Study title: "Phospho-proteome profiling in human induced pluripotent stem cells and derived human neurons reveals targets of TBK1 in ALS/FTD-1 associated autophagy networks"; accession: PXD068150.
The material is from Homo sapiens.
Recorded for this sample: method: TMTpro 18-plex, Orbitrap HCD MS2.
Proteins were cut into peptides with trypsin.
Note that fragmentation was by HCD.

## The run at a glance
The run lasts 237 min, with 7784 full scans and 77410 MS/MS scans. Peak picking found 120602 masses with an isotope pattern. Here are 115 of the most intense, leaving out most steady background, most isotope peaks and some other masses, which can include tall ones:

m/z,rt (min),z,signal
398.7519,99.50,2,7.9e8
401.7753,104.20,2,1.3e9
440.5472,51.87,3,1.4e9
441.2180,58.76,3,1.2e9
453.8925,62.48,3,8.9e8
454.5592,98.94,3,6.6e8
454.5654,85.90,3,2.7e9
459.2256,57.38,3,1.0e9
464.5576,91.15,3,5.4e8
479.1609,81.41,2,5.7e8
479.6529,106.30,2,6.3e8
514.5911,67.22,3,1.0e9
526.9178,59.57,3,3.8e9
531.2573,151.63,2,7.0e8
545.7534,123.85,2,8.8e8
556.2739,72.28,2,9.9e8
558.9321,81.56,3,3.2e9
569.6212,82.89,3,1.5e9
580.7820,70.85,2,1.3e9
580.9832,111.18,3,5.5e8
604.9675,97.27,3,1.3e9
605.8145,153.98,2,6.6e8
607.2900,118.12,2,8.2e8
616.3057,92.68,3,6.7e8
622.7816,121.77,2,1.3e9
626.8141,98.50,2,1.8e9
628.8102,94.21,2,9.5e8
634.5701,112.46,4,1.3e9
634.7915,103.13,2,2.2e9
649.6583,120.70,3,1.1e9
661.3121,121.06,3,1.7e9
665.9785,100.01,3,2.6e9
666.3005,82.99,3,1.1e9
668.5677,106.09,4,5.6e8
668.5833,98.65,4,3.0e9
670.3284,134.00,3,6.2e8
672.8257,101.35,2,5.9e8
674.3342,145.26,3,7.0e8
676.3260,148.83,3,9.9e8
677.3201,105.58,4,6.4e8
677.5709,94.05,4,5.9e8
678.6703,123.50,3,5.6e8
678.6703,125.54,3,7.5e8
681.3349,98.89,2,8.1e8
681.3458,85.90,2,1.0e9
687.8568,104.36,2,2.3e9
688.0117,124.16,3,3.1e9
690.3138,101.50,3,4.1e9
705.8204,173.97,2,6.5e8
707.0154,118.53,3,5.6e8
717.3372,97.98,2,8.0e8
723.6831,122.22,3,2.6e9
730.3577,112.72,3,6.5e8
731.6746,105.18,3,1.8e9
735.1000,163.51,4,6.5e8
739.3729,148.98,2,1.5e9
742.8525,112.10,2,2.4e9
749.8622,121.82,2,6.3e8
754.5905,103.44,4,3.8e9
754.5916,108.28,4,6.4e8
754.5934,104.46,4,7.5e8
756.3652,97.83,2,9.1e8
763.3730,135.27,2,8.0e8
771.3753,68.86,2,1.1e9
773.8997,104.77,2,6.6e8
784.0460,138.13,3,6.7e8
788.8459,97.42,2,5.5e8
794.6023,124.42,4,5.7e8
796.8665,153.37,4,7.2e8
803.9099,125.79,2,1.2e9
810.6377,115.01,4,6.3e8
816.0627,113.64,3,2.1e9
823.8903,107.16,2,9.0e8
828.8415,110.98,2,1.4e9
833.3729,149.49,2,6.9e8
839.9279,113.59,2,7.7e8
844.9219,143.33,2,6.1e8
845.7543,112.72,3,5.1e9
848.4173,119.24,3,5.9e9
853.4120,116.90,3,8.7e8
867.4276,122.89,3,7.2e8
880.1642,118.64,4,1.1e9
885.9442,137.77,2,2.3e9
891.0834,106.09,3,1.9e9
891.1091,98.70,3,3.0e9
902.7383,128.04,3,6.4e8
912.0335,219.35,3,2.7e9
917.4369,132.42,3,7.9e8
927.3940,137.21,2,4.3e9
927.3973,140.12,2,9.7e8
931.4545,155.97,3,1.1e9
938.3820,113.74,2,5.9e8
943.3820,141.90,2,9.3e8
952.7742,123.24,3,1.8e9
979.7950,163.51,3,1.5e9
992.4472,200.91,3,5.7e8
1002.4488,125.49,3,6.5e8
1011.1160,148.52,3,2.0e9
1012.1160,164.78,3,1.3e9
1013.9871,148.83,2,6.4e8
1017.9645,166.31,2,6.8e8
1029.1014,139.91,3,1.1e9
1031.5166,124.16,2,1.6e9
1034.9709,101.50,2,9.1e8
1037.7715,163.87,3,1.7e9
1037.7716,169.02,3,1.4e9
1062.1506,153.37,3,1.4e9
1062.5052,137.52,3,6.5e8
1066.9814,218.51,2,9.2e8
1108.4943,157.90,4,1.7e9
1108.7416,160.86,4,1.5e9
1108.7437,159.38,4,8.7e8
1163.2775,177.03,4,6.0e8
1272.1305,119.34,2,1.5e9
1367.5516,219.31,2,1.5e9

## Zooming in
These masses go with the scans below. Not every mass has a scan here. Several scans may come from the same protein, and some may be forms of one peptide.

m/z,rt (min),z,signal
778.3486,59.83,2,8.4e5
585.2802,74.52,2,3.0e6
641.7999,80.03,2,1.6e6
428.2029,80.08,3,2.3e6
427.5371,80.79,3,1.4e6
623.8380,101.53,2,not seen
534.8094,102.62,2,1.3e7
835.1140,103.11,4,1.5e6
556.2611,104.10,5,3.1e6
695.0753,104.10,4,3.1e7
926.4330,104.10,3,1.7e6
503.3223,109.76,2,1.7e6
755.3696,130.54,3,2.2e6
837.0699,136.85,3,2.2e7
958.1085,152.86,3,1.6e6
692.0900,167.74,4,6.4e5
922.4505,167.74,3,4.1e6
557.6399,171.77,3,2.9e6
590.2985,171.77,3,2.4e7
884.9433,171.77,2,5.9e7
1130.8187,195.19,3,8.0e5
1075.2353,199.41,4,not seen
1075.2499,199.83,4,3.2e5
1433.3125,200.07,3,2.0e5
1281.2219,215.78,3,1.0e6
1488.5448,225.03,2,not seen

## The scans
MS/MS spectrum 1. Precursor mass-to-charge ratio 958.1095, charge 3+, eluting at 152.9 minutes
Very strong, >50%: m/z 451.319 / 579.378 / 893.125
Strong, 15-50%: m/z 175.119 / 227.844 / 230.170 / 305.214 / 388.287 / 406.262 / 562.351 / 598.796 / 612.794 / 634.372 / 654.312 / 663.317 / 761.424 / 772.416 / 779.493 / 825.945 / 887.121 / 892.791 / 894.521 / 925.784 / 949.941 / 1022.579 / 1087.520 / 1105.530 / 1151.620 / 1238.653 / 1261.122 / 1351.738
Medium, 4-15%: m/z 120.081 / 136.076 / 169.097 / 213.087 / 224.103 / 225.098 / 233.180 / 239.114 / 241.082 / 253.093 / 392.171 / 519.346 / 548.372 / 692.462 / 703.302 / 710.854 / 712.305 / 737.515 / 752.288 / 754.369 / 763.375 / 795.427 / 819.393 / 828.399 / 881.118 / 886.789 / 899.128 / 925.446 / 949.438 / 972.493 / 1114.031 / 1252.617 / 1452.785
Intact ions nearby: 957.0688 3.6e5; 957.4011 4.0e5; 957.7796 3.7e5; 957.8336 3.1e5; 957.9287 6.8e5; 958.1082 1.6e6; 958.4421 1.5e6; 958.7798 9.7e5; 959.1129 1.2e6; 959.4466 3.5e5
Peptide call: (tmtpro)-TLDS(ph)S(ph)AEDHTLSEQDSIQK(tmtpro)
Est. probability: 90%
Competing matches: (tmtpro)-TLDS(ph)SAEDHT(ph)LSEQDSIQK(tmtpro) 5%
Interpreted peaks under the best match:
451.32 → y1
579.38 → y2
692.46 → y3
779.49 → y4
894.52 → y5
1022.58 → y6
1151.62 → y7
1238.65 → y8
1351.74 → y9
1452.79 → y10
795.43 → y11²⁺
406.26 → b1
519.35 → b2
634.37 → b3
562.35 → y2-NH3
712.31 → b10-H3PO4²⁺
752.29 → b10-H2O²⁺
925.45 → parent-H3PO4³⁺
305.21 → whole tag
925.78 → parent-H3PO4³⁺ M+1

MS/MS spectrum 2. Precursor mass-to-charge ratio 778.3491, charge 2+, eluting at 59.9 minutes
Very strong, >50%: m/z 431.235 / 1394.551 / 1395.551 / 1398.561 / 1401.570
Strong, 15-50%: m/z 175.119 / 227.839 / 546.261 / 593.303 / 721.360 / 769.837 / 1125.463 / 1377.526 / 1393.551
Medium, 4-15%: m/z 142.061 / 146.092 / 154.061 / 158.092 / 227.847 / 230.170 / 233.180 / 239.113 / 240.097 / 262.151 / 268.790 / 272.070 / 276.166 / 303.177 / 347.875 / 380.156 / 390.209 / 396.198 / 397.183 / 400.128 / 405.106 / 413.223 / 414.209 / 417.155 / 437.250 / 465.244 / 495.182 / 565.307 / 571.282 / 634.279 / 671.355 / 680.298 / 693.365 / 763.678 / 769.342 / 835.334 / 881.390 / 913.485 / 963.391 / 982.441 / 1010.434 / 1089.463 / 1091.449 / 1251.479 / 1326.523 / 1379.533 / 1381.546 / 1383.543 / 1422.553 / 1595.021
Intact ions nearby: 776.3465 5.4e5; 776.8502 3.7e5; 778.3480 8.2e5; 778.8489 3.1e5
Peptide call: (tmtpro)-C(cam)QQC(cam)EDQQR
Est. probability: 99%
Interpreted peaks:
175.12 → y1
303.18 → y2
431.24 → y3
546.26 → y4
835.33 → y6
963.39 → y7
1091.45 → y8
465.24 → b1
593.30 → b2
721.36 → b3
881.39 → b4
1010.43 → b5
1125.46 → b6
158.09 → y1-NH3
413.22 → y3-H2O
414.21 → y3-NH3
437.25 → a1
565.31 → a2
693.37 → a3
982.44 → a5
769.34 → parent-H2O²⁺
769.84 → parent-NH3²⁺
405.11 → int. C(cam)ED
417.16 → int. QQC(cam)

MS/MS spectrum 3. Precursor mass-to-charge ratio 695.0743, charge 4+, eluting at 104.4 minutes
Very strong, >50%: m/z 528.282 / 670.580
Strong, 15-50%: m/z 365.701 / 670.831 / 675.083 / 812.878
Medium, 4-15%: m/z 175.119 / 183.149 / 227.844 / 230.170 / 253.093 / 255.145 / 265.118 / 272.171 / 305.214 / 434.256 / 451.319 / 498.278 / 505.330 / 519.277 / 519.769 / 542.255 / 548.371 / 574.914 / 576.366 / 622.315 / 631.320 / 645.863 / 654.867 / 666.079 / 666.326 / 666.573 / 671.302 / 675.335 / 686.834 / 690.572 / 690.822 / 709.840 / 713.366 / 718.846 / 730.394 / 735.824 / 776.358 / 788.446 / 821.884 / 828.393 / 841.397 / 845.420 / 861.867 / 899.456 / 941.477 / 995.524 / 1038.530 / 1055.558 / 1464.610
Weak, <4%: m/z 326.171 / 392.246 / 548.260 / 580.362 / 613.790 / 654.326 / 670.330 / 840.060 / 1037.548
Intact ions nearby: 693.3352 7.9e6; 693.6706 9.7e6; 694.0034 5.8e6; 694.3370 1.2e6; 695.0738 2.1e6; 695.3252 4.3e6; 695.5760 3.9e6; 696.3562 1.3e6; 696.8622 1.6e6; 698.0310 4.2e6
Peptide call: (tmtpro)-SLAPDRS(ph)DDEHDPLDNTSRPR
Est. probability: 99%
Interpreted peaks:
175.12 → y1
272.17 → y2
730.39 → y6
365.70 → y6²⁺
845.42 → y7
1055.56 → y9
528.28 → y9²⁺
654.33 → y11²⁺
718.85 → y12²⁺
776.36 → y13²⁺
392.25 → b1
505.33 → b2
576.37 → b3
788.45 → b5
613.79 → b8²⁺
671.30 → b9²⁺
735.82 → b10²⁺
861.87 → b12²⁺
574.91 → b12³⁺
255.15 → y2-NH3
498.28 → y4-NH3
713.37 → y6-NH3
828.39 → y7-NH3
941.48 → y8-NH3
1037.55 → y9-H2O
1038.53 → y9-NH3
519.28 → y9-H2O²⁺
519.77 → y9-NH3²⁺
709.84 → y12-H2O²⁺
622.32 → b9-H3PO4²⁺
686.83 → b10-H3PO4²⁺
812.88 → b12-H3PO4²⁺
548.37 → a3
670.58 → parent-H3PO4⁴⁺
690.57 → parent-H2O⁴⁺
690.82 → parent-NH3⁴⁺
253.09 → int. HD
326.17 → int. DPL
305.21 → whole tag
670.83 → parent-H3PO4⁴⁺ M+1

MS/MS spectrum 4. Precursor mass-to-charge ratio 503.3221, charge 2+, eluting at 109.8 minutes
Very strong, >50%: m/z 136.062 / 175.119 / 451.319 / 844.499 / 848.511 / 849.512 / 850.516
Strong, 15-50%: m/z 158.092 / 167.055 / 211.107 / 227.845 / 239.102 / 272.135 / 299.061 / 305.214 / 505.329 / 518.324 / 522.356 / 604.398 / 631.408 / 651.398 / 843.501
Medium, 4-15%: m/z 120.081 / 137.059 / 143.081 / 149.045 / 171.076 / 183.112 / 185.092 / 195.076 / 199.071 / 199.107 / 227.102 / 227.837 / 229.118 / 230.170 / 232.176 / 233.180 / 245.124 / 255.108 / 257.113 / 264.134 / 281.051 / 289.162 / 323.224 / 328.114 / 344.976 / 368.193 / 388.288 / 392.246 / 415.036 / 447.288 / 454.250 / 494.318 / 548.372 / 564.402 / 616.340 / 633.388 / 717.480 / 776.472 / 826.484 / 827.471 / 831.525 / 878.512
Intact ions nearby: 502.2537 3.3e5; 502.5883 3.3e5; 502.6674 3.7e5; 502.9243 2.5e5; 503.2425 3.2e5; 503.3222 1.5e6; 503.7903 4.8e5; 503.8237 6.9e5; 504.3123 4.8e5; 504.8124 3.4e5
Peptide call: (tmtpro)-AAAILSR
Est. probability: 45%
Competing matches: (tmtpro)-AAALISR 45%
Interpreted peaks under the best match:
175.12 → y1
447.29 → b2
518.32 → b3
631.41 → b4
831.53 → b6
158.09 → y1-NH3
245.12 → y2-NH3
494.32 → parent-H2O²⁺
305.21 → whole tag

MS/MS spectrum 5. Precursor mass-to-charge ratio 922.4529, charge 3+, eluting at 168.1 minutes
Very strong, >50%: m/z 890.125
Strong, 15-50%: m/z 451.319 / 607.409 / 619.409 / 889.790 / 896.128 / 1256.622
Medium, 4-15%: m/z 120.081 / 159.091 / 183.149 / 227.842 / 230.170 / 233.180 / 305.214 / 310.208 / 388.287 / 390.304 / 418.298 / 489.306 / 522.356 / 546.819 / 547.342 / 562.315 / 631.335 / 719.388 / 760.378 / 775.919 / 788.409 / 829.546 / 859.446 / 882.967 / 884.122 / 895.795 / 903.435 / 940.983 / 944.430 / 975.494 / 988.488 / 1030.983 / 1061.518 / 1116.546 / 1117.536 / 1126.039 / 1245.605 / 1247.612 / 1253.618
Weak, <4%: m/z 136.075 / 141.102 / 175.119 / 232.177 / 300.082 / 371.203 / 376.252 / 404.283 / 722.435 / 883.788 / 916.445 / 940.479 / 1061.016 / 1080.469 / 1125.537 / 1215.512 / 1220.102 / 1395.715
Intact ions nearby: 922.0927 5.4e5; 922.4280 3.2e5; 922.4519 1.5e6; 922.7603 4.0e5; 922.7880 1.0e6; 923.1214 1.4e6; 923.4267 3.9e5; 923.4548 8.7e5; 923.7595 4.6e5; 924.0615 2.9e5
Peptide call: (tmtpro)-LEGDS(ph)DVDSELEDRVDGVK(tmtpro)
Est. probability: 99%
Interpreted peaks:
451.32 → y1
607.41 → y3
722.44 → y4
489.31 → y6²⁺
546.82 → y7²⁺
775.92 → y11²⁺
882.97 → y13²⁺
940.48 → y14²⁺
418.30 → b1
547.34 → b2
719.39 → b4
1215.51 → b8
1061.02 → y17-H3PO4²⁺
1125.54 → y18-H3PO4²⁺
788.41 → b5-H3PO4
903.44 → b6-H3PO4
1117.54 → b8-H3PO4
1030.98 → b16-H3PO4²⁺
390.30 → a1
889.79 → parent-H3PO4³⁺
916.45 → parent-H2O³⁺
371.20 → int. DRV
305.21 → whole tag
890.13 → parent-H3PO4³⁺ M+1
940.98 → y14²⁺ M+1
1061.52 → y17-H3PO4²⁺ M+1
1126.04 → y18-H3PO4²⁺ M+1

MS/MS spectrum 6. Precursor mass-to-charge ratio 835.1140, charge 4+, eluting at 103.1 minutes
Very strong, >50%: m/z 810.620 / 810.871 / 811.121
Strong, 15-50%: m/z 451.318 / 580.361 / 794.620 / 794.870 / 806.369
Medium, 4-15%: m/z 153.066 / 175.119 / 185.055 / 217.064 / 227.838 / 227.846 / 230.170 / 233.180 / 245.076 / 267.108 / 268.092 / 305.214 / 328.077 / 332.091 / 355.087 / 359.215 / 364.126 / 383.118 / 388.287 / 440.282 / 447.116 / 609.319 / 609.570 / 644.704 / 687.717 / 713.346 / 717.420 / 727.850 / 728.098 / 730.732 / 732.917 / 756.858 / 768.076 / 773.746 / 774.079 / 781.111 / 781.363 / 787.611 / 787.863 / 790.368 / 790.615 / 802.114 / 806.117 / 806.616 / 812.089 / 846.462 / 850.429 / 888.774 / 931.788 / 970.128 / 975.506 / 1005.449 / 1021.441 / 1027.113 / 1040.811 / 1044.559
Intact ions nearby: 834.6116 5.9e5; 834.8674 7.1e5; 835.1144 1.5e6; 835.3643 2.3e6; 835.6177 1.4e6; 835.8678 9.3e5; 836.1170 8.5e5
Peptide call: (tmtpro)-M(ox)S(ph)DDEDDDEEEYGK(tmtpro)EEHEK(tmtpro)
Est. probability: 70%
Competing matches: (tmtpro)-M(ox)SDDEDDDEEEY(ph)GK(tmtpro)EEHEK(tmtpro) 20%
Interpreted peaks under the best match:
451.32 → y1
580.36 → y2
717.42 → y3
359.22 → y3²⁺
846.46 → y4
975.51 → y5
732.92 → y7²⁺
810.62 → parent-H3PO4⁴⁺
305.21 → whole tag
810.87 → parent-H3PO4⁴⁺ M+1
811.12 → parent-H3PO4⁴⁺ M+2

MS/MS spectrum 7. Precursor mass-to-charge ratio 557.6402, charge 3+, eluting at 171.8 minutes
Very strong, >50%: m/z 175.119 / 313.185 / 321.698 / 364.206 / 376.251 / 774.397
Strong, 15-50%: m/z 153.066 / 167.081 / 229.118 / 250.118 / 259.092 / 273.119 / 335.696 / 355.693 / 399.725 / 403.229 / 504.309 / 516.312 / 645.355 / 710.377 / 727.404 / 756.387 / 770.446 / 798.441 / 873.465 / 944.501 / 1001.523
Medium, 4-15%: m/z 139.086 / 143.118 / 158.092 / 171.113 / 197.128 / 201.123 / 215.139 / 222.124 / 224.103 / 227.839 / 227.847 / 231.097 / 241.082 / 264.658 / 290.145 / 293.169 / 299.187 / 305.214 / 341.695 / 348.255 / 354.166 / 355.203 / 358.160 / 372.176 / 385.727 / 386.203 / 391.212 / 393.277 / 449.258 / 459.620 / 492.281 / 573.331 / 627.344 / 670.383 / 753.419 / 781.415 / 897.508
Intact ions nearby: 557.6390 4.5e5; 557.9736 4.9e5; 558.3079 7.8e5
Peptide call: (tmtpro)-AQS(-h2o)PGAVEEILDR
Est. probability: 90%
Interpreted peaks:
175.12 → y1
290.15 → y2
403.23 → y3
516.31 → y4
645.36 → y5
774.40 → y6
873.47 → y7
944.50 → y8
1001.52 → y9
376.25 → b1
504.31 → b2
573.33 → b3
670.38 → b4
727.40 → b5
798.44 → b6
897.51 → b7
158.09 → y1-NH3
273.12 → y2-NH3
386.20 → y3-NH3
627.34 → y5-H2O
756.39 → y6-H2O
710.38 → b5-NH3
781.42 → b6-NH3
348.26 → a1
770.45 → a6
139.09 → int. S(-h2o)P-CO
143.12 → int. AV-CO
167.08 → int. S(-h2o)P
171.11 → int. AV
201.12 → int. VE-CO
224.10 → int. S(-h2o)PG
229.12 → int. VE
231.10 → int. EE-CO
241.08 → int. EE-H2O
259.09 → int. EE
354.17 → int. EEI-H2O
358.16 → int. VEE
372.18 → int. EEI
305.21 → whole tag

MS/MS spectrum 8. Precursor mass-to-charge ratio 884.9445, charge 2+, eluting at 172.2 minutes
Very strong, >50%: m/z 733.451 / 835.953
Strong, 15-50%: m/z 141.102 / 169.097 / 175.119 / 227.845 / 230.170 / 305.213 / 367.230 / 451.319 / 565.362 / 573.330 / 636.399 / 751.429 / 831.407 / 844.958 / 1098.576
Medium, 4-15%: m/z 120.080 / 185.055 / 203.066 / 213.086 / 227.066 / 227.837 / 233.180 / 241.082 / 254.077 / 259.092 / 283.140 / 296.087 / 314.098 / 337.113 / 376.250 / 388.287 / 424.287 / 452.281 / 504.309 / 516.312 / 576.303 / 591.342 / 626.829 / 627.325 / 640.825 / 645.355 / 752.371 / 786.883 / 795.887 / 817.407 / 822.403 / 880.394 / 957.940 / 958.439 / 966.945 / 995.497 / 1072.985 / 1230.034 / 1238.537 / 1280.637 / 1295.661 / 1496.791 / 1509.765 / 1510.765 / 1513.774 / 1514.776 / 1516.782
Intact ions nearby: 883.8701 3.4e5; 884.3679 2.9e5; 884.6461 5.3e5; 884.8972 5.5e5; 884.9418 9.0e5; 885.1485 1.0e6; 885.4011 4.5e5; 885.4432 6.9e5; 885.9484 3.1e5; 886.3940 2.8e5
Compared with scan 7, this peptide measures about 97.98 Da heavier. The peaks in common include that scan's b1, b2, y1, y4 and y5.
Peptide call: (tmtpro)-AQS(ph)PGAVEEILDR
Est. probability: 99%
Interpreted peaks:
175.12 → y1
516.31 → y4
645.36 → y5
1098.58 → y10
376.25 → b1
504.31 → b2
1295.66 → y12-H3PO4
573.33 → b3-H3PO4
1496.79 → b12-H3PO4
835.95 → parent-H3PO4²⁺
305.21 → whole tag

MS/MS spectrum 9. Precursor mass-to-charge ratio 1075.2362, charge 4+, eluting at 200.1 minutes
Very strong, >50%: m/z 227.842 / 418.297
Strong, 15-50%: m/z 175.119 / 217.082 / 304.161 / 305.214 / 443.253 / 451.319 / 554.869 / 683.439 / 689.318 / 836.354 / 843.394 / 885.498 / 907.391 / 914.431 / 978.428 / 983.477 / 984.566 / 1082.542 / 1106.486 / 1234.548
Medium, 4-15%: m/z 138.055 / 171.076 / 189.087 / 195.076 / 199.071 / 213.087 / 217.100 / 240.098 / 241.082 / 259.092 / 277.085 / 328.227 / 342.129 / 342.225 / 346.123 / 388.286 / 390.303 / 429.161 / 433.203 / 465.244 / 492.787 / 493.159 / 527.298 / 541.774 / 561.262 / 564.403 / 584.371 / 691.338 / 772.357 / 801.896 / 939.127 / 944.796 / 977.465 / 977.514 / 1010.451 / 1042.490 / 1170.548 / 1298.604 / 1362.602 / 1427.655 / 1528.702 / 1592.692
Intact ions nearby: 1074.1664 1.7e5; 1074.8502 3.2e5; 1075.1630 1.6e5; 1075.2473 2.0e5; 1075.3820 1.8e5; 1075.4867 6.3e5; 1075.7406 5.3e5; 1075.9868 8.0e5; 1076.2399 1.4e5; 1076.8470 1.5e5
Peptide call: (tmtpro)-LPS(ph)VSDVSEETLTSEAAM(ox)ETDITEQQQAAM(ox)QQEER
Est. probability: 98%
Interpreted peaks:
175.12 → y1
304.16 → y2
433.20 → y3
561.26 → y4
689.32 → y5
836.35 → y6
907.39 → y7
978.43 → y8
1106.49 → y9
1234.55 → y10
1362.60 → y11
1592.69 → y13
418.30 → b1
983.48 → b6
1082.54 → b7
1427.66 → b10
1528.70 → b11
772.36 → y6-CH4SO
843.39 → y7-CH4SO
914.43 → y8-CH4SO
1042.49 → y9-CH4SO
1170.55 → y10-CH4SO
1298.60 → y11-CH4SO
584.37 → b3-H3PO4
683.44 → b4-H3PO4
885.50 → b6-H3PO4
984.57 → b7-H3PO4
390.30 → a1
171.08 → int. TS-H2O
189.09 → int. TS
199.07 → int. SE-H2O
217.08 → int. SE
241.08 → int. EE-H2O
259.09 → int. EE
277.09 → int. M(ox)E
346.12 → int. SEE
493.16 → int. M(ox)ETD
305.21 → whole tag

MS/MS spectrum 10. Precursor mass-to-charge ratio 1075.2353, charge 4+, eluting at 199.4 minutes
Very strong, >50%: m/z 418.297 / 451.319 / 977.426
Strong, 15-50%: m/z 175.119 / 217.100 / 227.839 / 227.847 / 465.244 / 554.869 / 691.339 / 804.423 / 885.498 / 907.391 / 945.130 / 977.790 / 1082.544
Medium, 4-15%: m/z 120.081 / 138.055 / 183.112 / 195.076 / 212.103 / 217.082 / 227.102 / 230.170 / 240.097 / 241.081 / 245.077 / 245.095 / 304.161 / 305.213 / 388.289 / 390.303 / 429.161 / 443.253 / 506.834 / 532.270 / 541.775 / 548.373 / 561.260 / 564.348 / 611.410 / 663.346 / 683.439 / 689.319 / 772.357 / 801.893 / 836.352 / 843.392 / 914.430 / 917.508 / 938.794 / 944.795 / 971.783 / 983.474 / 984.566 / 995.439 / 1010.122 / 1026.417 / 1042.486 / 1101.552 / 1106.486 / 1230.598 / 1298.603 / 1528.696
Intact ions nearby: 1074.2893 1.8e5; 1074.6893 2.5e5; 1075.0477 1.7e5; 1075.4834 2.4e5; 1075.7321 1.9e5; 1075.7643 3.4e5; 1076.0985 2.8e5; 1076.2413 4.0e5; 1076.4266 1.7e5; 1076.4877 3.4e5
The same precursor as scan 9. The peaks in common include that scan's b11, y1, y2, y4, y5, y6, y7 and y9.
Peptide call: (tmtpro)-LPS(ph)VSDVSEETLTSEAAM(ox)ETDITEQQQAAM(ox)QQEER
Est. probability: 60%
Competing matches: (tmtpro)-LPSVS(ph)DVSEETLTSEAAM(ox)ETDITEQQQAAM(ox)QQEER 25%
Interpreted peaks under the best match:
175.12 → y1
304.16 → y2
561.26 → y4
689.32 → y5
836.35 → y6
907.39 → y7
1106.49 → y9
418.30 → b1
983.47 → b6
1082.54 → b7
1528.70 → b11
772.36 → y6-CH4SO
843.39 → y7-CH4SO
914.43 → y8-CH4SO
1042.49 → y9-CH4SO
1298.60 → y11-CH4SO
683.44 → b4-H3PO4
885.50 → b6-H3PO4
984.57 → b7-H3PO4
390.30 → a1
305.21 → whole tag

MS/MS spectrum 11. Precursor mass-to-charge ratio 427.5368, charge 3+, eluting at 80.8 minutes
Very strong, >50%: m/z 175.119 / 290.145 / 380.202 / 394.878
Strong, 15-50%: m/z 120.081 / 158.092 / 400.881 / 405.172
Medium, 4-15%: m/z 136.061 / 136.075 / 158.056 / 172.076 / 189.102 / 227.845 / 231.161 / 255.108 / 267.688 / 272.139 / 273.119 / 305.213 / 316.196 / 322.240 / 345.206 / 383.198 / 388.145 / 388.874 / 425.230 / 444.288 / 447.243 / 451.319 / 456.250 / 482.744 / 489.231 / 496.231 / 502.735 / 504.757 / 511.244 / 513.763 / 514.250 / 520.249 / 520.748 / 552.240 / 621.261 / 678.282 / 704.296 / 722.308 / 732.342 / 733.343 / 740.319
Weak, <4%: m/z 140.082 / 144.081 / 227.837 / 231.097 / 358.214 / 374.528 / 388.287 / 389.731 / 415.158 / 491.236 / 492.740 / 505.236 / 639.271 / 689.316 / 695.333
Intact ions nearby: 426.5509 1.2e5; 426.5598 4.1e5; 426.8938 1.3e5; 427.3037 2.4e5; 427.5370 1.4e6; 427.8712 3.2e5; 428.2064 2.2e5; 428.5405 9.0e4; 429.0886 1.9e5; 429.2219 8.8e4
Peptide call: (tmtpro)-RT(ph)SFDDR
Est. probability: 60%
Competing matches: (tmtpro)-RTS(ph)FDDR 35%
Interpreted peaks under the best match:
175.12 → y1
290.15 → y2
405.17 → y3
552.24 → y4
639.27 → y5
231.16 → b1²⁺
496.23 → b5²⁺
158.09 → y1-NH3
273.12 → y2-NH3
388.15 → y3-NH3
621.26 → y5-H2O
722.31 → y6-H3PO4
316.20 → b3-H3PO4²⁺
389.73 → b4-H3PO4²⁺
447.24 → b5-H3PO4²⁺
504.76 → b6-H3PO4²⁺
394.88 → parent-H3PO4³⁺
120.08 → F immonium
305.21 → whole tag

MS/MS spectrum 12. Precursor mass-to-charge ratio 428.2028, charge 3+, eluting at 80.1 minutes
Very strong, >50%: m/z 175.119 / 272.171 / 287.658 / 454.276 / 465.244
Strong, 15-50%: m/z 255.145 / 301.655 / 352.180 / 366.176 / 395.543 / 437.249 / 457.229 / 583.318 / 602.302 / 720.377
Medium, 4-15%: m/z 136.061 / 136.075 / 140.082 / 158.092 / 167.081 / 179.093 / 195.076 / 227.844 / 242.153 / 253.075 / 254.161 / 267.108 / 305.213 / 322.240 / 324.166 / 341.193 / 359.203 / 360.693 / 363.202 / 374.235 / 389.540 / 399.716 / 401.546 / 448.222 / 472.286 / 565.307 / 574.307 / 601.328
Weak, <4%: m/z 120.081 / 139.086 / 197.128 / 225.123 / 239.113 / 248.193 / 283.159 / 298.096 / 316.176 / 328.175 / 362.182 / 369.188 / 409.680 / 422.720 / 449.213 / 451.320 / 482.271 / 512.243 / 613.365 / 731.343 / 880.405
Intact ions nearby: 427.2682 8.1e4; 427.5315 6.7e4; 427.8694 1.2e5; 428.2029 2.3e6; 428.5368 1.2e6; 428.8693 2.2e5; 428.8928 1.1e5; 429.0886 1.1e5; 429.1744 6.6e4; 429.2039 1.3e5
Peptide call: (tmtpro)-C(cam)HELS(ph)PR
Est. probability: 99%
Interpreted peaks:
175.12 → y1
272.17 → y2
409.68 → y6²⁺
465.24 → b1
602.30 → b2
301.66 → b2²⁺
731.34 → b3
366.18 → b3²⁺
422.72 → b4²⁺
158.09 → y1-NH3
254.16 → y2-H2O
255.15 → y2-NH3
341.19 → y3-H3PO4
454.28 → y4-H3PO4
583.32 → y5-H3PO4
720.38 → y6-H3PO4
360.69 → y6-H3PO4²⁺
457.23 → b5-H3PO4²⁺
437.25 → a1
574.31 → a2
395.54 → parent-H3PO4³⁺
239.11 → int. HE-CO
267.11 → int. HE
305.21 → whole tag

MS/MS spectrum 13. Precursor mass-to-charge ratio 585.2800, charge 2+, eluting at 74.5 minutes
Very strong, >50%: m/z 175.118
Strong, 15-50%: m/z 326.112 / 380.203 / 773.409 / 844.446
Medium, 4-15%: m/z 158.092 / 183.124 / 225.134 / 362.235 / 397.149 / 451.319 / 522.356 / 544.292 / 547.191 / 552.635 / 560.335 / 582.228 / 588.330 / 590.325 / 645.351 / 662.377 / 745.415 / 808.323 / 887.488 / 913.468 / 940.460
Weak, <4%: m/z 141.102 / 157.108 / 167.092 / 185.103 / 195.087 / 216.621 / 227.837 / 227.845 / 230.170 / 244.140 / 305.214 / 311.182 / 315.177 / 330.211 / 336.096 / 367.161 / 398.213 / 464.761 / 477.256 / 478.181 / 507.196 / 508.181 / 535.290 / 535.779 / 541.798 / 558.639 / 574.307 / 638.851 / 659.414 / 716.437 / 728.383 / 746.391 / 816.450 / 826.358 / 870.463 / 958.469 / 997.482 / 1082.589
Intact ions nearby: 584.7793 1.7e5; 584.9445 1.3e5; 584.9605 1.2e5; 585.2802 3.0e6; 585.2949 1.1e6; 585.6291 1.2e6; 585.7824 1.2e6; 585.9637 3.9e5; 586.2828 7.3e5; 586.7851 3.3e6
Peptide call: (tmtpro)-GPEGQAC(triox)R
Est. probability: 90%
Interpreted peaks:
175.12 → y1
326.11 → y2
397.15 → y3
582.23 → y5
808.32 → y7
362.24 → b1
588.33 → b3
645.35 → b4
773.41 → b5
844.45 → b6
157.11 → y1-H2O
158.09 → y1-NH3
507.20 → y4-H2O
508.18 → y4-NH3
560.34 → a3
745.42 → a5
816.45 → a6
305.21 → whole tag

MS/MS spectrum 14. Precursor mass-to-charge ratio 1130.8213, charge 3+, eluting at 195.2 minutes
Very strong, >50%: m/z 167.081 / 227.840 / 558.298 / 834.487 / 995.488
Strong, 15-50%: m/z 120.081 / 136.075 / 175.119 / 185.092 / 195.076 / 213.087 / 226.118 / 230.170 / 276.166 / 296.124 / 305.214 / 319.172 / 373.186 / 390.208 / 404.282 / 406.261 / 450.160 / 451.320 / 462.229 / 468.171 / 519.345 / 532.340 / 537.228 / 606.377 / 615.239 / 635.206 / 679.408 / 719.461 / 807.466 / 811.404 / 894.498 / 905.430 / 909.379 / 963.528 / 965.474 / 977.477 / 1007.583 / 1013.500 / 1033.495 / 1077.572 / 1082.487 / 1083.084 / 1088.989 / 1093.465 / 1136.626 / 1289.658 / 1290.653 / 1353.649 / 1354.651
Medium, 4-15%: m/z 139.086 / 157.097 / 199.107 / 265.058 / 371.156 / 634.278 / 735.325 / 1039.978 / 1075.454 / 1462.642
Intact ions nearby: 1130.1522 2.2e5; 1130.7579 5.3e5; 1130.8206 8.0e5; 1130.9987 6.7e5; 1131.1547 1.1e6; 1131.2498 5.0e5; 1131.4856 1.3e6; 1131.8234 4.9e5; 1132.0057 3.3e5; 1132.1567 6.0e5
Peptide call: (tmtpro)-TISIDENM(ox)EPS(ph)PTGDFYPSPSS(ph)PAAGSR
Est. probability: 70%
Competing matches: (tmtpro)-TISIDENM(ox)EPS(ph)PTGDFYPSPS(ph)SPAAGSR 10%; (tmtpro)-TISIDENM(ox)EPSPT(ph)GDFYPSPSS(ph)PAAGSR 10%; (tmtpro)-TISIDENM(ox)EPSPTGDFY(ph)PSPSS(ph)PAAGSR 5%
Interpreted peaks under the best match:
175.12 → y1
319.17 → y3
390.21 → y4
558.30 → y6
909.38 → y9
1093.47 → y11
406.26 → b1
519.35 → b2
606.38 → b3
719.46 → b4
834.49 → b5
963.53 → b6
1077.57 → b7
1353.65 → b9
373.19 → y4-NH3
811.40 → y9-H3PO4
995.49 → y11-H3PO4
1075.45 → y11-H2O
1289.66 → b9-CH4SO
157.10 → int. PS-CO
167.08 → int. PS-H2O
185.09 → int. PS
199.11 → int. PT
265.06 → int. PS(ph)
371.16 → int. PTGD
635.21 → int. PS(ph)PTGD
120.08 → F immonium
136.08 → Y immonium
305.21 → whole tag
1354.65 → b9 M+1

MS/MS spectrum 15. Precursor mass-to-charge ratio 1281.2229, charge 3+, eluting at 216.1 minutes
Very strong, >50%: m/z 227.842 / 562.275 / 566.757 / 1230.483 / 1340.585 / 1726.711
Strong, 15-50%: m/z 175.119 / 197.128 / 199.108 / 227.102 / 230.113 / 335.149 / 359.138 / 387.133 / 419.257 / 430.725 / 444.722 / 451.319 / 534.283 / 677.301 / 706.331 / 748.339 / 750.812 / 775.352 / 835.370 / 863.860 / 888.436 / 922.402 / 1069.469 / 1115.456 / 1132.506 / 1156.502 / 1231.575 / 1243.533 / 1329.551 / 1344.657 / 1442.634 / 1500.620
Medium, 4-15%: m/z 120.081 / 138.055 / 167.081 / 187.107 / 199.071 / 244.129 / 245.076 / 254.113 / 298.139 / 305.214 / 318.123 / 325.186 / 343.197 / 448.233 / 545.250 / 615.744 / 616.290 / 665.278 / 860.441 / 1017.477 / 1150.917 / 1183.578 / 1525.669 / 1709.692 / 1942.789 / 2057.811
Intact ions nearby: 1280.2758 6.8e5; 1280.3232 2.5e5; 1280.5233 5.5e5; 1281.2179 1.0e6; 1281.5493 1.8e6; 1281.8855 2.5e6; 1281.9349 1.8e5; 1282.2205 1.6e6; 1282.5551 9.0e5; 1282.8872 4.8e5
Peptide call: (tmtpro)-NDGDS(ph)IEDVLTQIDSEPEC(cam)PSSFSSADNLC(cam)R
Est. probability: 99%
Interpreted peaks:
175.12 → y1
335.15 → y2
448.23 → y3
562.28 → y4
677.30 → y5
748.34 → y6
835.37 → y7
922.40 → y8
1069.47 → y9
1156.50 → y10
1243.53 → y11
1340.59 → y12
1500.62 → y13
750.81 → y13²⁺
1726.71 → y15
863.86 → y15²⁺
1942.79 → y17
2057.81 → y18
419.26 → b1
534.28 → b2
706.33 → b4
1115.46 → b7
1230.48 → b8
1329.55 → b9
1442.63 → b10
318.12 → y2-NH3
545.25 → y4-NH3
1709.69 → y15-NH3
775.35 → b5-H3PO4
888.44 → b6-H3PO4
1017.48 → b7-H3PO4
1132.51 → b8-H3PO4
1231.58 → b9-H3PO4
1344.66 → b10-H3PO4
1525.67 → b11-H2O
199.11 → int. EP-CO
227.10 → int. EP
230.11 → int. TQ
245.08 → int. ED
325.19 → int. LTQ-H2O
343.20 → int. LTQ
387.13 → int. PEC(cam)
120.08 → F immonium
305.21 → whole tag

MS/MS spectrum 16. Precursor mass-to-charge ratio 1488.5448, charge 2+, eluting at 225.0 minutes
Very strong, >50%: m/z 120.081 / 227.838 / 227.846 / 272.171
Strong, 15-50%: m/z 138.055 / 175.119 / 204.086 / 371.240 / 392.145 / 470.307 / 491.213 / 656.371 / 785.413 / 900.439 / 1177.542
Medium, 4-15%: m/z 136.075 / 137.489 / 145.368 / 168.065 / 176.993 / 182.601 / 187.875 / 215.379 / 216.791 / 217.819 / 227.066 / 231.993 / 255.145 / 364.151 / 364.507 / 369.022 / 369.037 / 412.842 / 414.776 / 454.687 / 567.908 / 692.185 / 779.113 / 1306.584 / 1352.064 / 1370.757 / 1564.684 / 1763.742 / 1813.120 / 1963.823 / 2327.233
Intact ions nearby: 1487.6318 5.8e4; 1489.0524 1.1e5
Peptide call: (ac)-SDFVES(ph)EAEES(ph)EEEYNDEGEVVPR
Est. probability: 99%
Interpreted peaks:
175.12 → y1
272.17 → y2
371.24 → y3
470.31 → y4
656.37 → y6
785.41 → y7
900.44 → y8
1177.54 → y10
1306.58 → y11
1564.68 → y13
392.15 → b3
491.21 → b4
255.15 → y2-NH3
227.07 → b2-H2O
364.15 → a3
120.08 → F immonium
136.08 → Y immonium

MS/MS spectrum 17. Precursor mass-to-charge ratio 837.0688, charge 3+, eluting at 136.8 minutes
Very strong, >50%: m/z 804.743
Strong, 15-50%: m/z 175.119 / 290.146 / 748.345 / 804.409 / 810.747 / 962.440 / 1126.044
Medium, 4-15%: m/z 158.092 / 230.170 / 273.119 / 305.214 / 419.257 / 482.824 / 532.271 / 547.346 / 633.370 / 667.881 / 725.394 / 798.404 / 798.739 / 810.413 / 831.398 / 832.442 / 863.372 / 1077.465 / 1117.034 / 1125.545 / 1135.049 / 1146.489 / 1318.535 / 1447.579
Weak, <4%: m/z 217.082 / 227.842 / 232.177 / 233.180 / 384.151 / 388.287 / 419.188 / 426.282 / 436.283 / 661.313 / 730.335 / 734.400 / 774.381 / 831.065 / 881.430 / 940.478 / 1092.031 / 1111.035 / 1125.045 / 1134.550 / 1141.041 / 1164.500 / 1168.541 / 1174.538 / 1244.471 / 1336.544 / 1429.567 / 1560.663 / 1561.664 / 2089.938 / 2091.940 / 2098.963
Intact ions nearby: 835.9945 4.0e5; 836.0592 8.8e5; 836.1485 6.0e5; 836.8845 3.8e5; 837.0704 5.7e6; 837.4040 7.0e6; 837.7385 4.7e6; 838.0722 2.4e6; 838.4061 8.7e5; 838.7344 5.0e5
Peptide call: (tmtpro)-NK(tmtpro)LEGDS(ph)DVDSELEDR
Est. probability: 99%
Interpreted peaks:
175.12 → y1
290.15 → y2
419.19 → y3
532.27 → y4
661.31 → y5
748.35 → y6
863.37 → y7
962.44 → y8
1077.47 → y9
1244.47 → y10
419.26 → b1
426.28 → b2²⁺
482.82 → b3²⁺
547.35 → b4²⁺
633.37 → b6²⁺
774.38 → b8²⁺
881.43 → b10²⁺
158.09 → y1-NH3
273.12 → y2-NH3
730.34 → y6-H2O
1146.49 → y10-H3PO4
1318.54 → y12-H3PO4
1447.58 → y13-H3PO4
1560.66 → y14-H3PO4
667.88 → b7-H3PO4²⁺
725.39 → b8-H3PO4²⁺
832.44 → b10-H3PO4²⁺
940.48 → b12-H3PO4²⁺
804.41 → parent-H3PO4³⁺
831.07 → parent-H2O³⁺
831.40 → parent-NH3³⁺
217.08 → int. SE
305.21 → whole tag
804.74 → parent-H3PO4³⁺ M+1
1561.66 → y14-H3PO4 M+1

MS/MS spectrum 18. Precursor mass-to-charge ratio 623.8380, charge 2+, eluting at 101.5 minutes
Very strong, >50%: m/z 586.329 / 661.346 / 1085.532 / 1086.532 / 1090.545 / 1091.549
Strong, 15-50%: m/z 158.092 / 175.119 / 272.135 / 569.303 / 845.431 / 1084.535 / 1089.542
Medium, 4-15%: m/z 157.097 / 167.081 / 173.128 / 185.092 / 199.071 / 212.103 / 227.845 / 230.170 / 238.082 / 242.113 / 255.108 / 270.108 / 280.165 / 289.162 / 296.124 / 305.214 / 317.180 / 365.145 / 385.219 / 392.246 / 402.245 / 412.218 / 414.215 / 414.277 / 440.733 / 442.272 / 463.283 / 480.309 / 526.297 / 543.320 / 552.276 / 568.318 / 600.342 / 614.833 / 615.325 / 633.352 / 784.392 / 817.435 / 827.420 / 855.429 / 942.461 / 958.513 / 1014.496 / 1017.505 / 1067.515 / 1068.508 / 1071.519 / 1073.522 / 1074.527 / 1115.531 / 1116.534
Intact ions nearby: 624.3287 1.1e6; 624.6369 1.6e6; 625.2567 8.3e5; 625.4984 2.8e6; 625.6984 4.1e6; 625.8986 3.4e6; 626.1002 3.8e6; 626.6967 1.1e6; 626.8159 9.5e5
Peptide call: (tmtpro)-SAS(-h2o)EPSLNR
Est. probability: 85%
Interpreted peaks:
175.12 → y1
289.16 → y2
402.25 → y3
586.33 → y5
784.39 → y7
855.43 → y8
392.25 → b1
463.28 → b2
661.35 → b4
845.43 → b6
958.51 → b7
158.09 → y1-NH3
272.14 → y2-NH3
385.22 → y3-NH3
568.32 → y5-H2O
569.30 → y5-NH3
827.42 → b6-H2O
633.35 → a4
817.44 → a6
614.83 → parent-H2O²⁺
615.33 → parent-NH3²⁺
270.11 → int. AS(-h2o)E
296.12 → int. S(-h2o)EP
412.22 → int. PSLN
305.21 → whole tag

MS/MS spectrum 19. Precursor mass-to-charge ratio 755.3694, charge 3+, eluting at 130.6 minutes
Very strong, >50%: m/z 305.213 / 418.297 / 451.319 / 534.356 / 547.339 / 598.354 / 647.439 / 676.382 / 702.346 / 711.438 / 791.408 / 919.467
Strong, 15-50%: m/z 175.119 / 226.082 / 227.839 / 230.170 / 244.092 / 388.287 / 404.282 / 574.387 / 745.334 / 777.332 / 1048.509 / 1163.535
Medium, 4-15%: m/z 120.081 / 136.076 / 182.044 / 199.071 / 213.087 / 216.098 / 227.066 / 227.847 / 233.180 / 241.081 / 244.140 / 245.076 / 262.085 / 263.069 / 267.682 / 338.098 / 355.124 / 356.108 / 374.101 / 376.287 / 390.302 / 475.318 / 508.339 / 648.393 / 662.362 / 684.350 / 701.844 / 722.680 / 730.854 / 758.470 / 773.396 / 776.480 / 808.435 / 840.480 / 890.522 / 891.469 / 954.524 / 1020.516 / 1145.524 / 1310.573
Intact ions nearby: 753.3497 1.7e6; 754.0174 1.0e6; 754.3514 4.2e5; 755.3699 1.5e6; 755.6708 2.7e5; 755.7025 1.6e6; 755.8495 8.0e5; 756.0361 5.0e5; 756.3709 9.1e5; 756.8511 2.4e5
Peptide call: (tmtpro)-LEEDQEDM(ox)NELM(ox)K(tmtpro)
Est. probability: 99%
Interpreted peaks:
451.32 → y1
598.35 → y2
711.44 → y3
840.48 → y4
954.52 → y5
418.30 → b1
547.34 → b2
676.38 → b3
791.41 → b4
919.47 → b5
1048.51 → b6
1163.54 → b7
1310.57 → b8
534.36 → y2-CH4SO
647.44 → y3-CH4SO
776.48 → y4-CH4SO
890.52 → y5-CH4SO
773.40 → b4-H2O
1145.52 → b7-H2O
390.30 → a1
648.39 → a3
891.47 → a5
1020.52 → a6
216.10 → int. DQ-CO
227.07 → int. ED-H2O
244.09 → int. DQ
245.08 → int. ED
262.09 → int. M(ox)N
263.07 → int. DM(ox)
305.21 → whole tag

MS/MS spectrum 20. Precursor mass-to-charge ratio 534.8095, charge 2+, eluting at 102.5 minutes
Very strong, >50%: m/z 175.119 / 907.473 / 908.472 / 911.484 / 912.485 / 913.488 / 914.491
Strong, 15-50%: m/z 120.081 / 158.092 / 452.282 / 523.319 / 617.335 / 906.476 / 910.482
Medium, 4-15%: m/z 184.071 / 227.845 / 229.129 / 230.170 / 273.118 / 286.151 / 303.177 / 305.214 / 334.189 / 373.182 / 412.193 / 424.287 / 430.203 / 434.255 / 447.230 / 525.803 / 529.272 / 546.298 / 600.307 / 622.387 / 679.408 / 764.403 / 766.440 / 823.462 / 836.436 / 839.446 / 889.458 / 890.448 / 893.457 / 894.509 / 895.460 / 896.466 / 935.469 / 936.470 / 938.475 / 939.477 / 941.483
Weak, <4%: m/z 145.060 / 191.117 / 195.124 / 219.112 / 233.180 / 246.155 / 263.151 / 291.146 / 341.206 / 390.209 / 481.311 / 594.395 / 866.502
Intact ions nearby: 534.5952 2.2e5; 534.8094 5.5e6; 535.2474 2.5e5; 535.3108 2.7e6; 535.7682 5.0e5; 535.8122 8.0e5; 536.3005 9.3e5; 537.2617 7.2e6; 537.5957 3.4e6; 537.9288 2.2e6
Peptide call: (tmtpro)-FAVGSGAR
Est. probability: 99%
Interpreted peaks:
175.12 → y1
246.16 → y2
303.18 → y3
390.21 → y4
447.23 → y5
546.30 → y6
617.34 → y7
452.28 → b1
523.32 → b2
622.39 → b3
679.41 → b4
766.44 → b5
823.46 → b6
158.09 → y1-NH3
229.13 → y2-NH3
286.15 → y3-NH3
373.18 → y4-NH3
430.20 → y5-NH3
529.27 → y6-NH3
600.31 → y7-NH3
424.29 → a1
594.40 → a3
525.80 → parent-H2O²⁺
273.12 → int. GSGA
120.08 → F immonium
305.21 → whole tag

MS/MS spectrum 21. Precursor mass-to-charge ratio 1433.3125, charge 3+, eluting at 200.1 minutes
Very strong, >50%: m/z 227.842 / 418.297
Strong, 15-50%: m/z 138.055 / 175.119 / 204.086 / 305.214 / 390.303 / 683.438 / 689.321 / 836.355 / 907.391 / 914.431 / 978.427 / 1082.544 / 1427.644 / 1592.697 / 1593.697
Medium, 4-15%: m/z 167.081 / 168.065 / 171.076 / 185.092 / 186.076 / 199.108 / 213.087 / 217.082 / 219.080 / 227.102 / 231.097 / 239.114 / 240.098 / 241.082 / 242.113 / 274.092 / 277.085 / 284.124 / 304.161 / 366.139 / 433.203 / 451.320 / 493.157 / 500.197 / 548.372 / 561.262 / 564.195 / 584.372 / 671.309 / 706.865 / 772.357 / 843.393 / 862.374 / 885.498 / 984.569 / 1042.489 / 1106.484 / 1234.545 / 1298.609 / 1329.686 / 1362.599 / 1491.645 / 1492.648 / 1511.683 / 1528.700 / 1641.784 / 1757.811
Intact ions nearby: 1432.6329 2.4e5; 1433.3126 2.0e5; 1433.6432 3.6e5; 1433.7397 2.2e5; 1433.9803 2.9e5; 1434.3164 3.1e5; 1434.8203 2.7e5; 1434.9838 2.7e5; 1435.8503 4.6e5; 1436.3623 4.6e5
Same neutral mass as scan 9, in a different charge state and at about the same time. Shared peaks include that scan's y5, y6, y7, y8, y9, y10, y11 and y13.
Peptide call: (tmtpro)-LPS(ph)VSDVSEETLTSEAAM(ox)ETDITEQQQAAM(ox)QQEER
Est. probability: 80%
Competing matches: (tmtpro)-LPSVS(ph)DVSEETLTSEAAM(ox)ETDITEQQQAAM(ox)QQEER 15%
Interpreted peaks under the best match:
175.12 → y1
304.16 → y2
433.20 → y3
561.26 → y4
689.32 → y5
836.36 → y6
907.39 → y7
978.43 → y8
1106.48 → y9
1234.55 → y10
1362.60 → y11
1491.65 → y12
1592.70 → y13
418.30 → b1
1082.54 → b7
1298.61 → b9
1427.64 → b10
1528.70 → b11
1641.78 → b12
671.31 → y5-H2O
772.36 → y6-CH4SO
843.39 → y7-CH4SO
914.43 → y8-CH4SO
1042.49 → y9-CH4SO
584.37 → b3-H3PO4
683.44 → b4-H3PO4
885.50 → b6-H3PO4
984.57 → b7-H3PO4
1329.69 → b10-H3PO4
390.30 → a1
213.09 → int. ET-H2O
217.08 → int. SE
219.08 → int. AM(ox)
231.10 → int. ET
277.09 → int. M(ox)E
493.16 → int. M(ox)ETD
305.21 → whole tag
1492.65 → y12 M+1
1593.70 → y13 M+1

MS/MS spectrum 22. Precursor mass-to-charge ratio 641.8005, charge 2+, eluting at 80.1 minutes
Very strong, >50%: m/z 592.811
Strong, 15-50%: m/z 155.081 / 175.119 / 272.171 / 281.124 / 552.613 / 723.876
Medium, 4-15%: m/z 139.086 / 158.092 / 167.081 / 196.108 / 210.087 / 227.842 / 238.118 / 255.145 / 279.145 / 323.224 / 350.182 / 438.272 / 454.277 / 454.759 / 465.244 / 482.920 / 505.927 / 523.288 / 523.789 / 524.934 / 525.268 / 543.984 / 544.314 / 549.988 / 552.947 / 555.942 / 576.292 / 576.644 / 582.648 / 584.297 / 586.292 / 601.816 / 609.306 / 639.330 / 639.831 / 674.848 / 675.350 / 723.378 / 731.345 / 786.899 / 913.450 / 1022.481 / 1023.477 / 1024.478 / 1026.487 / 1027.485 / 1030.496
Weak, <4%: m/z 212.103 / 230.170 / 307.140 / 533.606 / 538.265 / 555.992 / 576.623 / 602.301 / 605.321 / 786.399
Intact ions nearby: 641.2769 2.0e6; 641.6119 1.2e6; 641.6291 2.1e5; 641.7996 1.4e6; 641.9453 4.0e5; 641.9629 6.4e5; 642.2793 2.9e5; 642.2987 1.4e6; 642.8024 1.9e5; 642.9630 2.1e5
Same neutral mass as scan 12, in a different charge state and at about the same time. Shared peaks include that scan's b1, b2, b3, y1 and y2.
Peptide call: (tmtpro)-C(cam)HELS(ph)PR
Est. probability: 98%
Interpreted peaks:
175.12 → y1
272.17 → y2
465.24 → b1
602.30 → b2
731.35 → b3
158.09 → y1-NH3
255.15 → y2-NH3
454.28 → y4-H3PO4
584.30 → b2-H2O
913.45 → b5-H3PO4
592.81 → parent-H3PO4²⁺

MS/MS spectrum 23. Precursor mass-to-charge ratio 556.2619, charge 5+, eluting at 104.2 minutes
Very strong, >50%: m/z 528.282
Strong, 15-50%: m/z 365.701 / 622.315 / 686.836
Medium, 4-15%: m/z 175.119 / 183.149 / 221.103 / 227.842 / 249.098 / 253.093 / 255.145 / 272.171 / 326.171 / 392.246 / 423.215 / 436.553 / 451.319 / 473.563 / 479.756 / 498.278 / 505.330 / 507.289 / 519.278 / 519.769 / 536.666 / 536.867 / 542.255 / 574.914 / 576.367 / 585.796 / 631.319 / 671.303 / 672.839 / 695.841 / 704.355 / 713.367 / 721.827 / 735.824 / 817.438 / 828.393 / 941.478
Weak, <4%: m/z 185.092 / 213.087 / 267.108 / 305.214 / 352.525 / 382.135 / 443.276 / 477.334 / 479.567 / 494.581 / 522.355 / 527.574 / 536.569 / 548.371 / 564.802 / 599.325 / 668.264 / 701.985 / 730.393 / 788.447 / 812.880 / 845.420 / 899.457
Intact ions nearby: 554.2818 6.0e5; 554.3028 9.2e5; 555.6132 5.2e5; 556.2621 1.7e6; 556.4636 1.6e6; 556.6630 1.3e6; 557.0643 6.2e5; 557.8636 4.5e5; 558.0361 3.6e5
The same neutral mass as scan 3, at another charge and at about the same time. Recurring here: scan 3's b10²⁺, b12³⁺, y1, y2, y6, y6²⁺, y7 and y9²⁺.
Peptide call: (tmtpro)-SLAPDRS(ph)DDEHDPLDNTSRPR
Est. probability: 99%
Interpreted peaks:
175.12 → y1
272.17 → y2
730.39 → y6
365.70 → y6²⁺
845.42 → y7
423.22 → y7²⁺
479.76 → y8²⁺
528.28 → y9²⁺
352.53 → y9³⁺
585.80 → y10²⁺
436.55 → y11³⁺
479.57 → y12³⁺
392.25 → b1
505.33 → b2
576.37 → b3
788.45 → b5
671.30 → b9²⁺
735.82 → b10²⁺
536.57 → b11³⁺
574.91 → b12³⁺
255.15 → y2-NH3
498.28 → y4-NH3
599.33 → y5-NH3
713.37 → y6-NH3
828.39 → y7-NH3
941.48 → y8-NH3
519.28 → y9-H2O²⁺
519.77 → y9-NH3²⁺
507.29 → b7-H3PO4²⁺
564.80 → b8-H3PO4²⁺
622.32 → b9-H3PO4²⁺
686.84 → b10-H3PO4²⁺
812.88 → b12-H3PO4²⁺
477.33 → a2
548.37 → a3
536.67 → parent-H3PO4⁵⁺
185.09 → int. PD-CO
213.09 → int. PD
249.10 → int. EH-H2O
253.09 → int. HD
267.11 → int. EH
326.17 → int. DPL
382.14 → int. DEH
305.21 → whole tag
536.87 → parent-H3PO4⁵⁺ M+1

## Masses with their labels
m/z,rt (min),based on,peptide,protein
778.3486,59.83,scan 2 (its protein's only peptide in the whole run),(tmtpro)-C(cam)QQC(cam)EDQQR,SLMAP (rests on one peptide)
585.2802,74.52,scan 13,(tmtpro)-GPEGQAC(triox)R,MYO18A
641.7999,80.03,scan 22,(tmtpro)-C(cam)HELS(ph)PR,TES
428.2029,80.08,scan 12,(tmtpro)-C(cam)HELS(ph)PR,TES
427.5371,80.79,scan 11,(tmtpro)-RT(ph)SFDDR (site uncertain),SUPT6H
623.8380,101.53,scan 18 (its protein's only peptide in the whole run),(tmtpro)-SAS(-h2o)EPSLNR,BRAF (rests on one peptide)
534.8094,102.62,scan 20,(tmtpro)-FAVGSGAR,ARPC1A
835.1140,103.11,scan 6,(tmtpro)-M(ox)S(ph)DDEDDDEEEYGK(tmtpro)EEHEK(tmtpro) (site uncertain),SUPT6H
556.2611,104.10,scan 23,(tmtpro)-SLAPDRS(ph)DDEHDPLDNTSRPR,MYO18A
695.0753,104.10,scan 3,(tmtpro)-SLAPDRS(ph)DDEHDPLDNTSRPR,MYO18A
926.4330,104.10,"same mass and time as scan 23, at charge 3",(tmtpro)-SLAPDRS(ph)DDEHDPLDNTSRPR,MYO18A
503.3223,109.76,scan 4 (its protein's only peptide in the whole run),(tmtpro)-AAAILSR (I or L uncertain),GIPR (or a close relative) (rests on one peptide)
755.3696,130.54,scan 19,(tmtpro)-LEEDQEDM(ox)NELM(ox)K(tmtpro),MYO18A
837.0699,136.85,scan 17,(tmtpro)-NK(tmtpro)LEGDS(ph)DVDSELEDR,MYO18A
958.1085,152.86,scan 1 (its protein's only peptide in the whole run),(tmtpro)-TLDS(ph)S(ph)AEDHTLSEQDSIQK(tmtpro) (site uncertain),MYNN (rests on one peptide)
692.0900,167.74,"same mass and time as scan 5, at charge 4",(tmtpro)-LEGDS(ph)DVDSELEDRVDGVK(tmtpro),MYO18A
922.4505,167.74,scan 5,(tmtpro)-LEGDS(ph)DVDSELEDRVDGVK(tmtpro),MYO18A
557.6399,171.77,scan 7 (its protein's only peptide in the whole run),(tmtpro)-AQS(-h2o)PGAVEEILDR,BET1L (rests on one peptide)
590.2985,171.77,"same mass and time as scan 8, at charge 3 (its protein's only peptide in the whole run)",(tmtpro)-AQS(ph)PGAVEEILDR,BET1L (rests on one peptide)
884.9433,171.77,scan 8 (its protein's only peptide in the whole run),(tmtpro)-AQS(ph)PGAVEEILDR,BET1L (rests on one peptide)
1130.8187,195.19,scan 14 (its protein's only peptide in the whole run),(tmtpro)-TISIDENM(ox)EPS(ph)PTGDFYPSPSS(ph)PAAGSR (site uncertain),NFIB (rests on one peptide)
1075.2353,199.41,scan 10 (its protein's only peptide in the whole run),(tmtpro)-LPS(ph)VSDVSEETLTSEAAM(ox)ETDITEQQQAAM(ox)QQEER (site uncertain),MYO9A (rests on one peptide)
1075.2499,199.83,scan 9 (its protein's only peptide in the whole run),(tmtpro)-LPS(ph)VSDVSEETLTSEAAM(ox)ETDITEQQQAAM(ox)QQEER,MYO9A (rests on one peptide)
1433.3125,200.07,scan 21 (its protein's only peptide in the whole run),(tmtpro)-LPS(ph)VSDVSEETLTSEAAM(ox)ETDITEQQQAAM(ox)QQEER (site uncertain),MYO9A (rests on one peptide)
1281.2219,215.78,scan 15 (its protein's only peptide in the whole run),(tmtpro)-NDGDS(ph)IEDVLTQIDSEPEC(cam)PSSFSSADNLC(cam)R,YEATS2 (rests on one peptide)
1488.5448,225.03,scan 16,(ac)-SDFVES(ph)EAEES(ph)EEEYNDEGEVVPR,SUPT6H

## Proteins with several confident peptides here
- Scans 3, 5, 13, 17, 19 and 23: 5 peptides of Unconventional myosin-XVIIIa (MYO18A, Q92614). These scans cover residues 244-251, 1748-1760, 1964-1984 and 2014-2034 of its 2054 residues.
- Scans 6, 11 and 16: 3 peptides of Transcription elongation factor SPT6 (SUPT6H, Q7KZ85). These scans cover residues 2-25, 89-95 and 124-142 of its 1726 residues.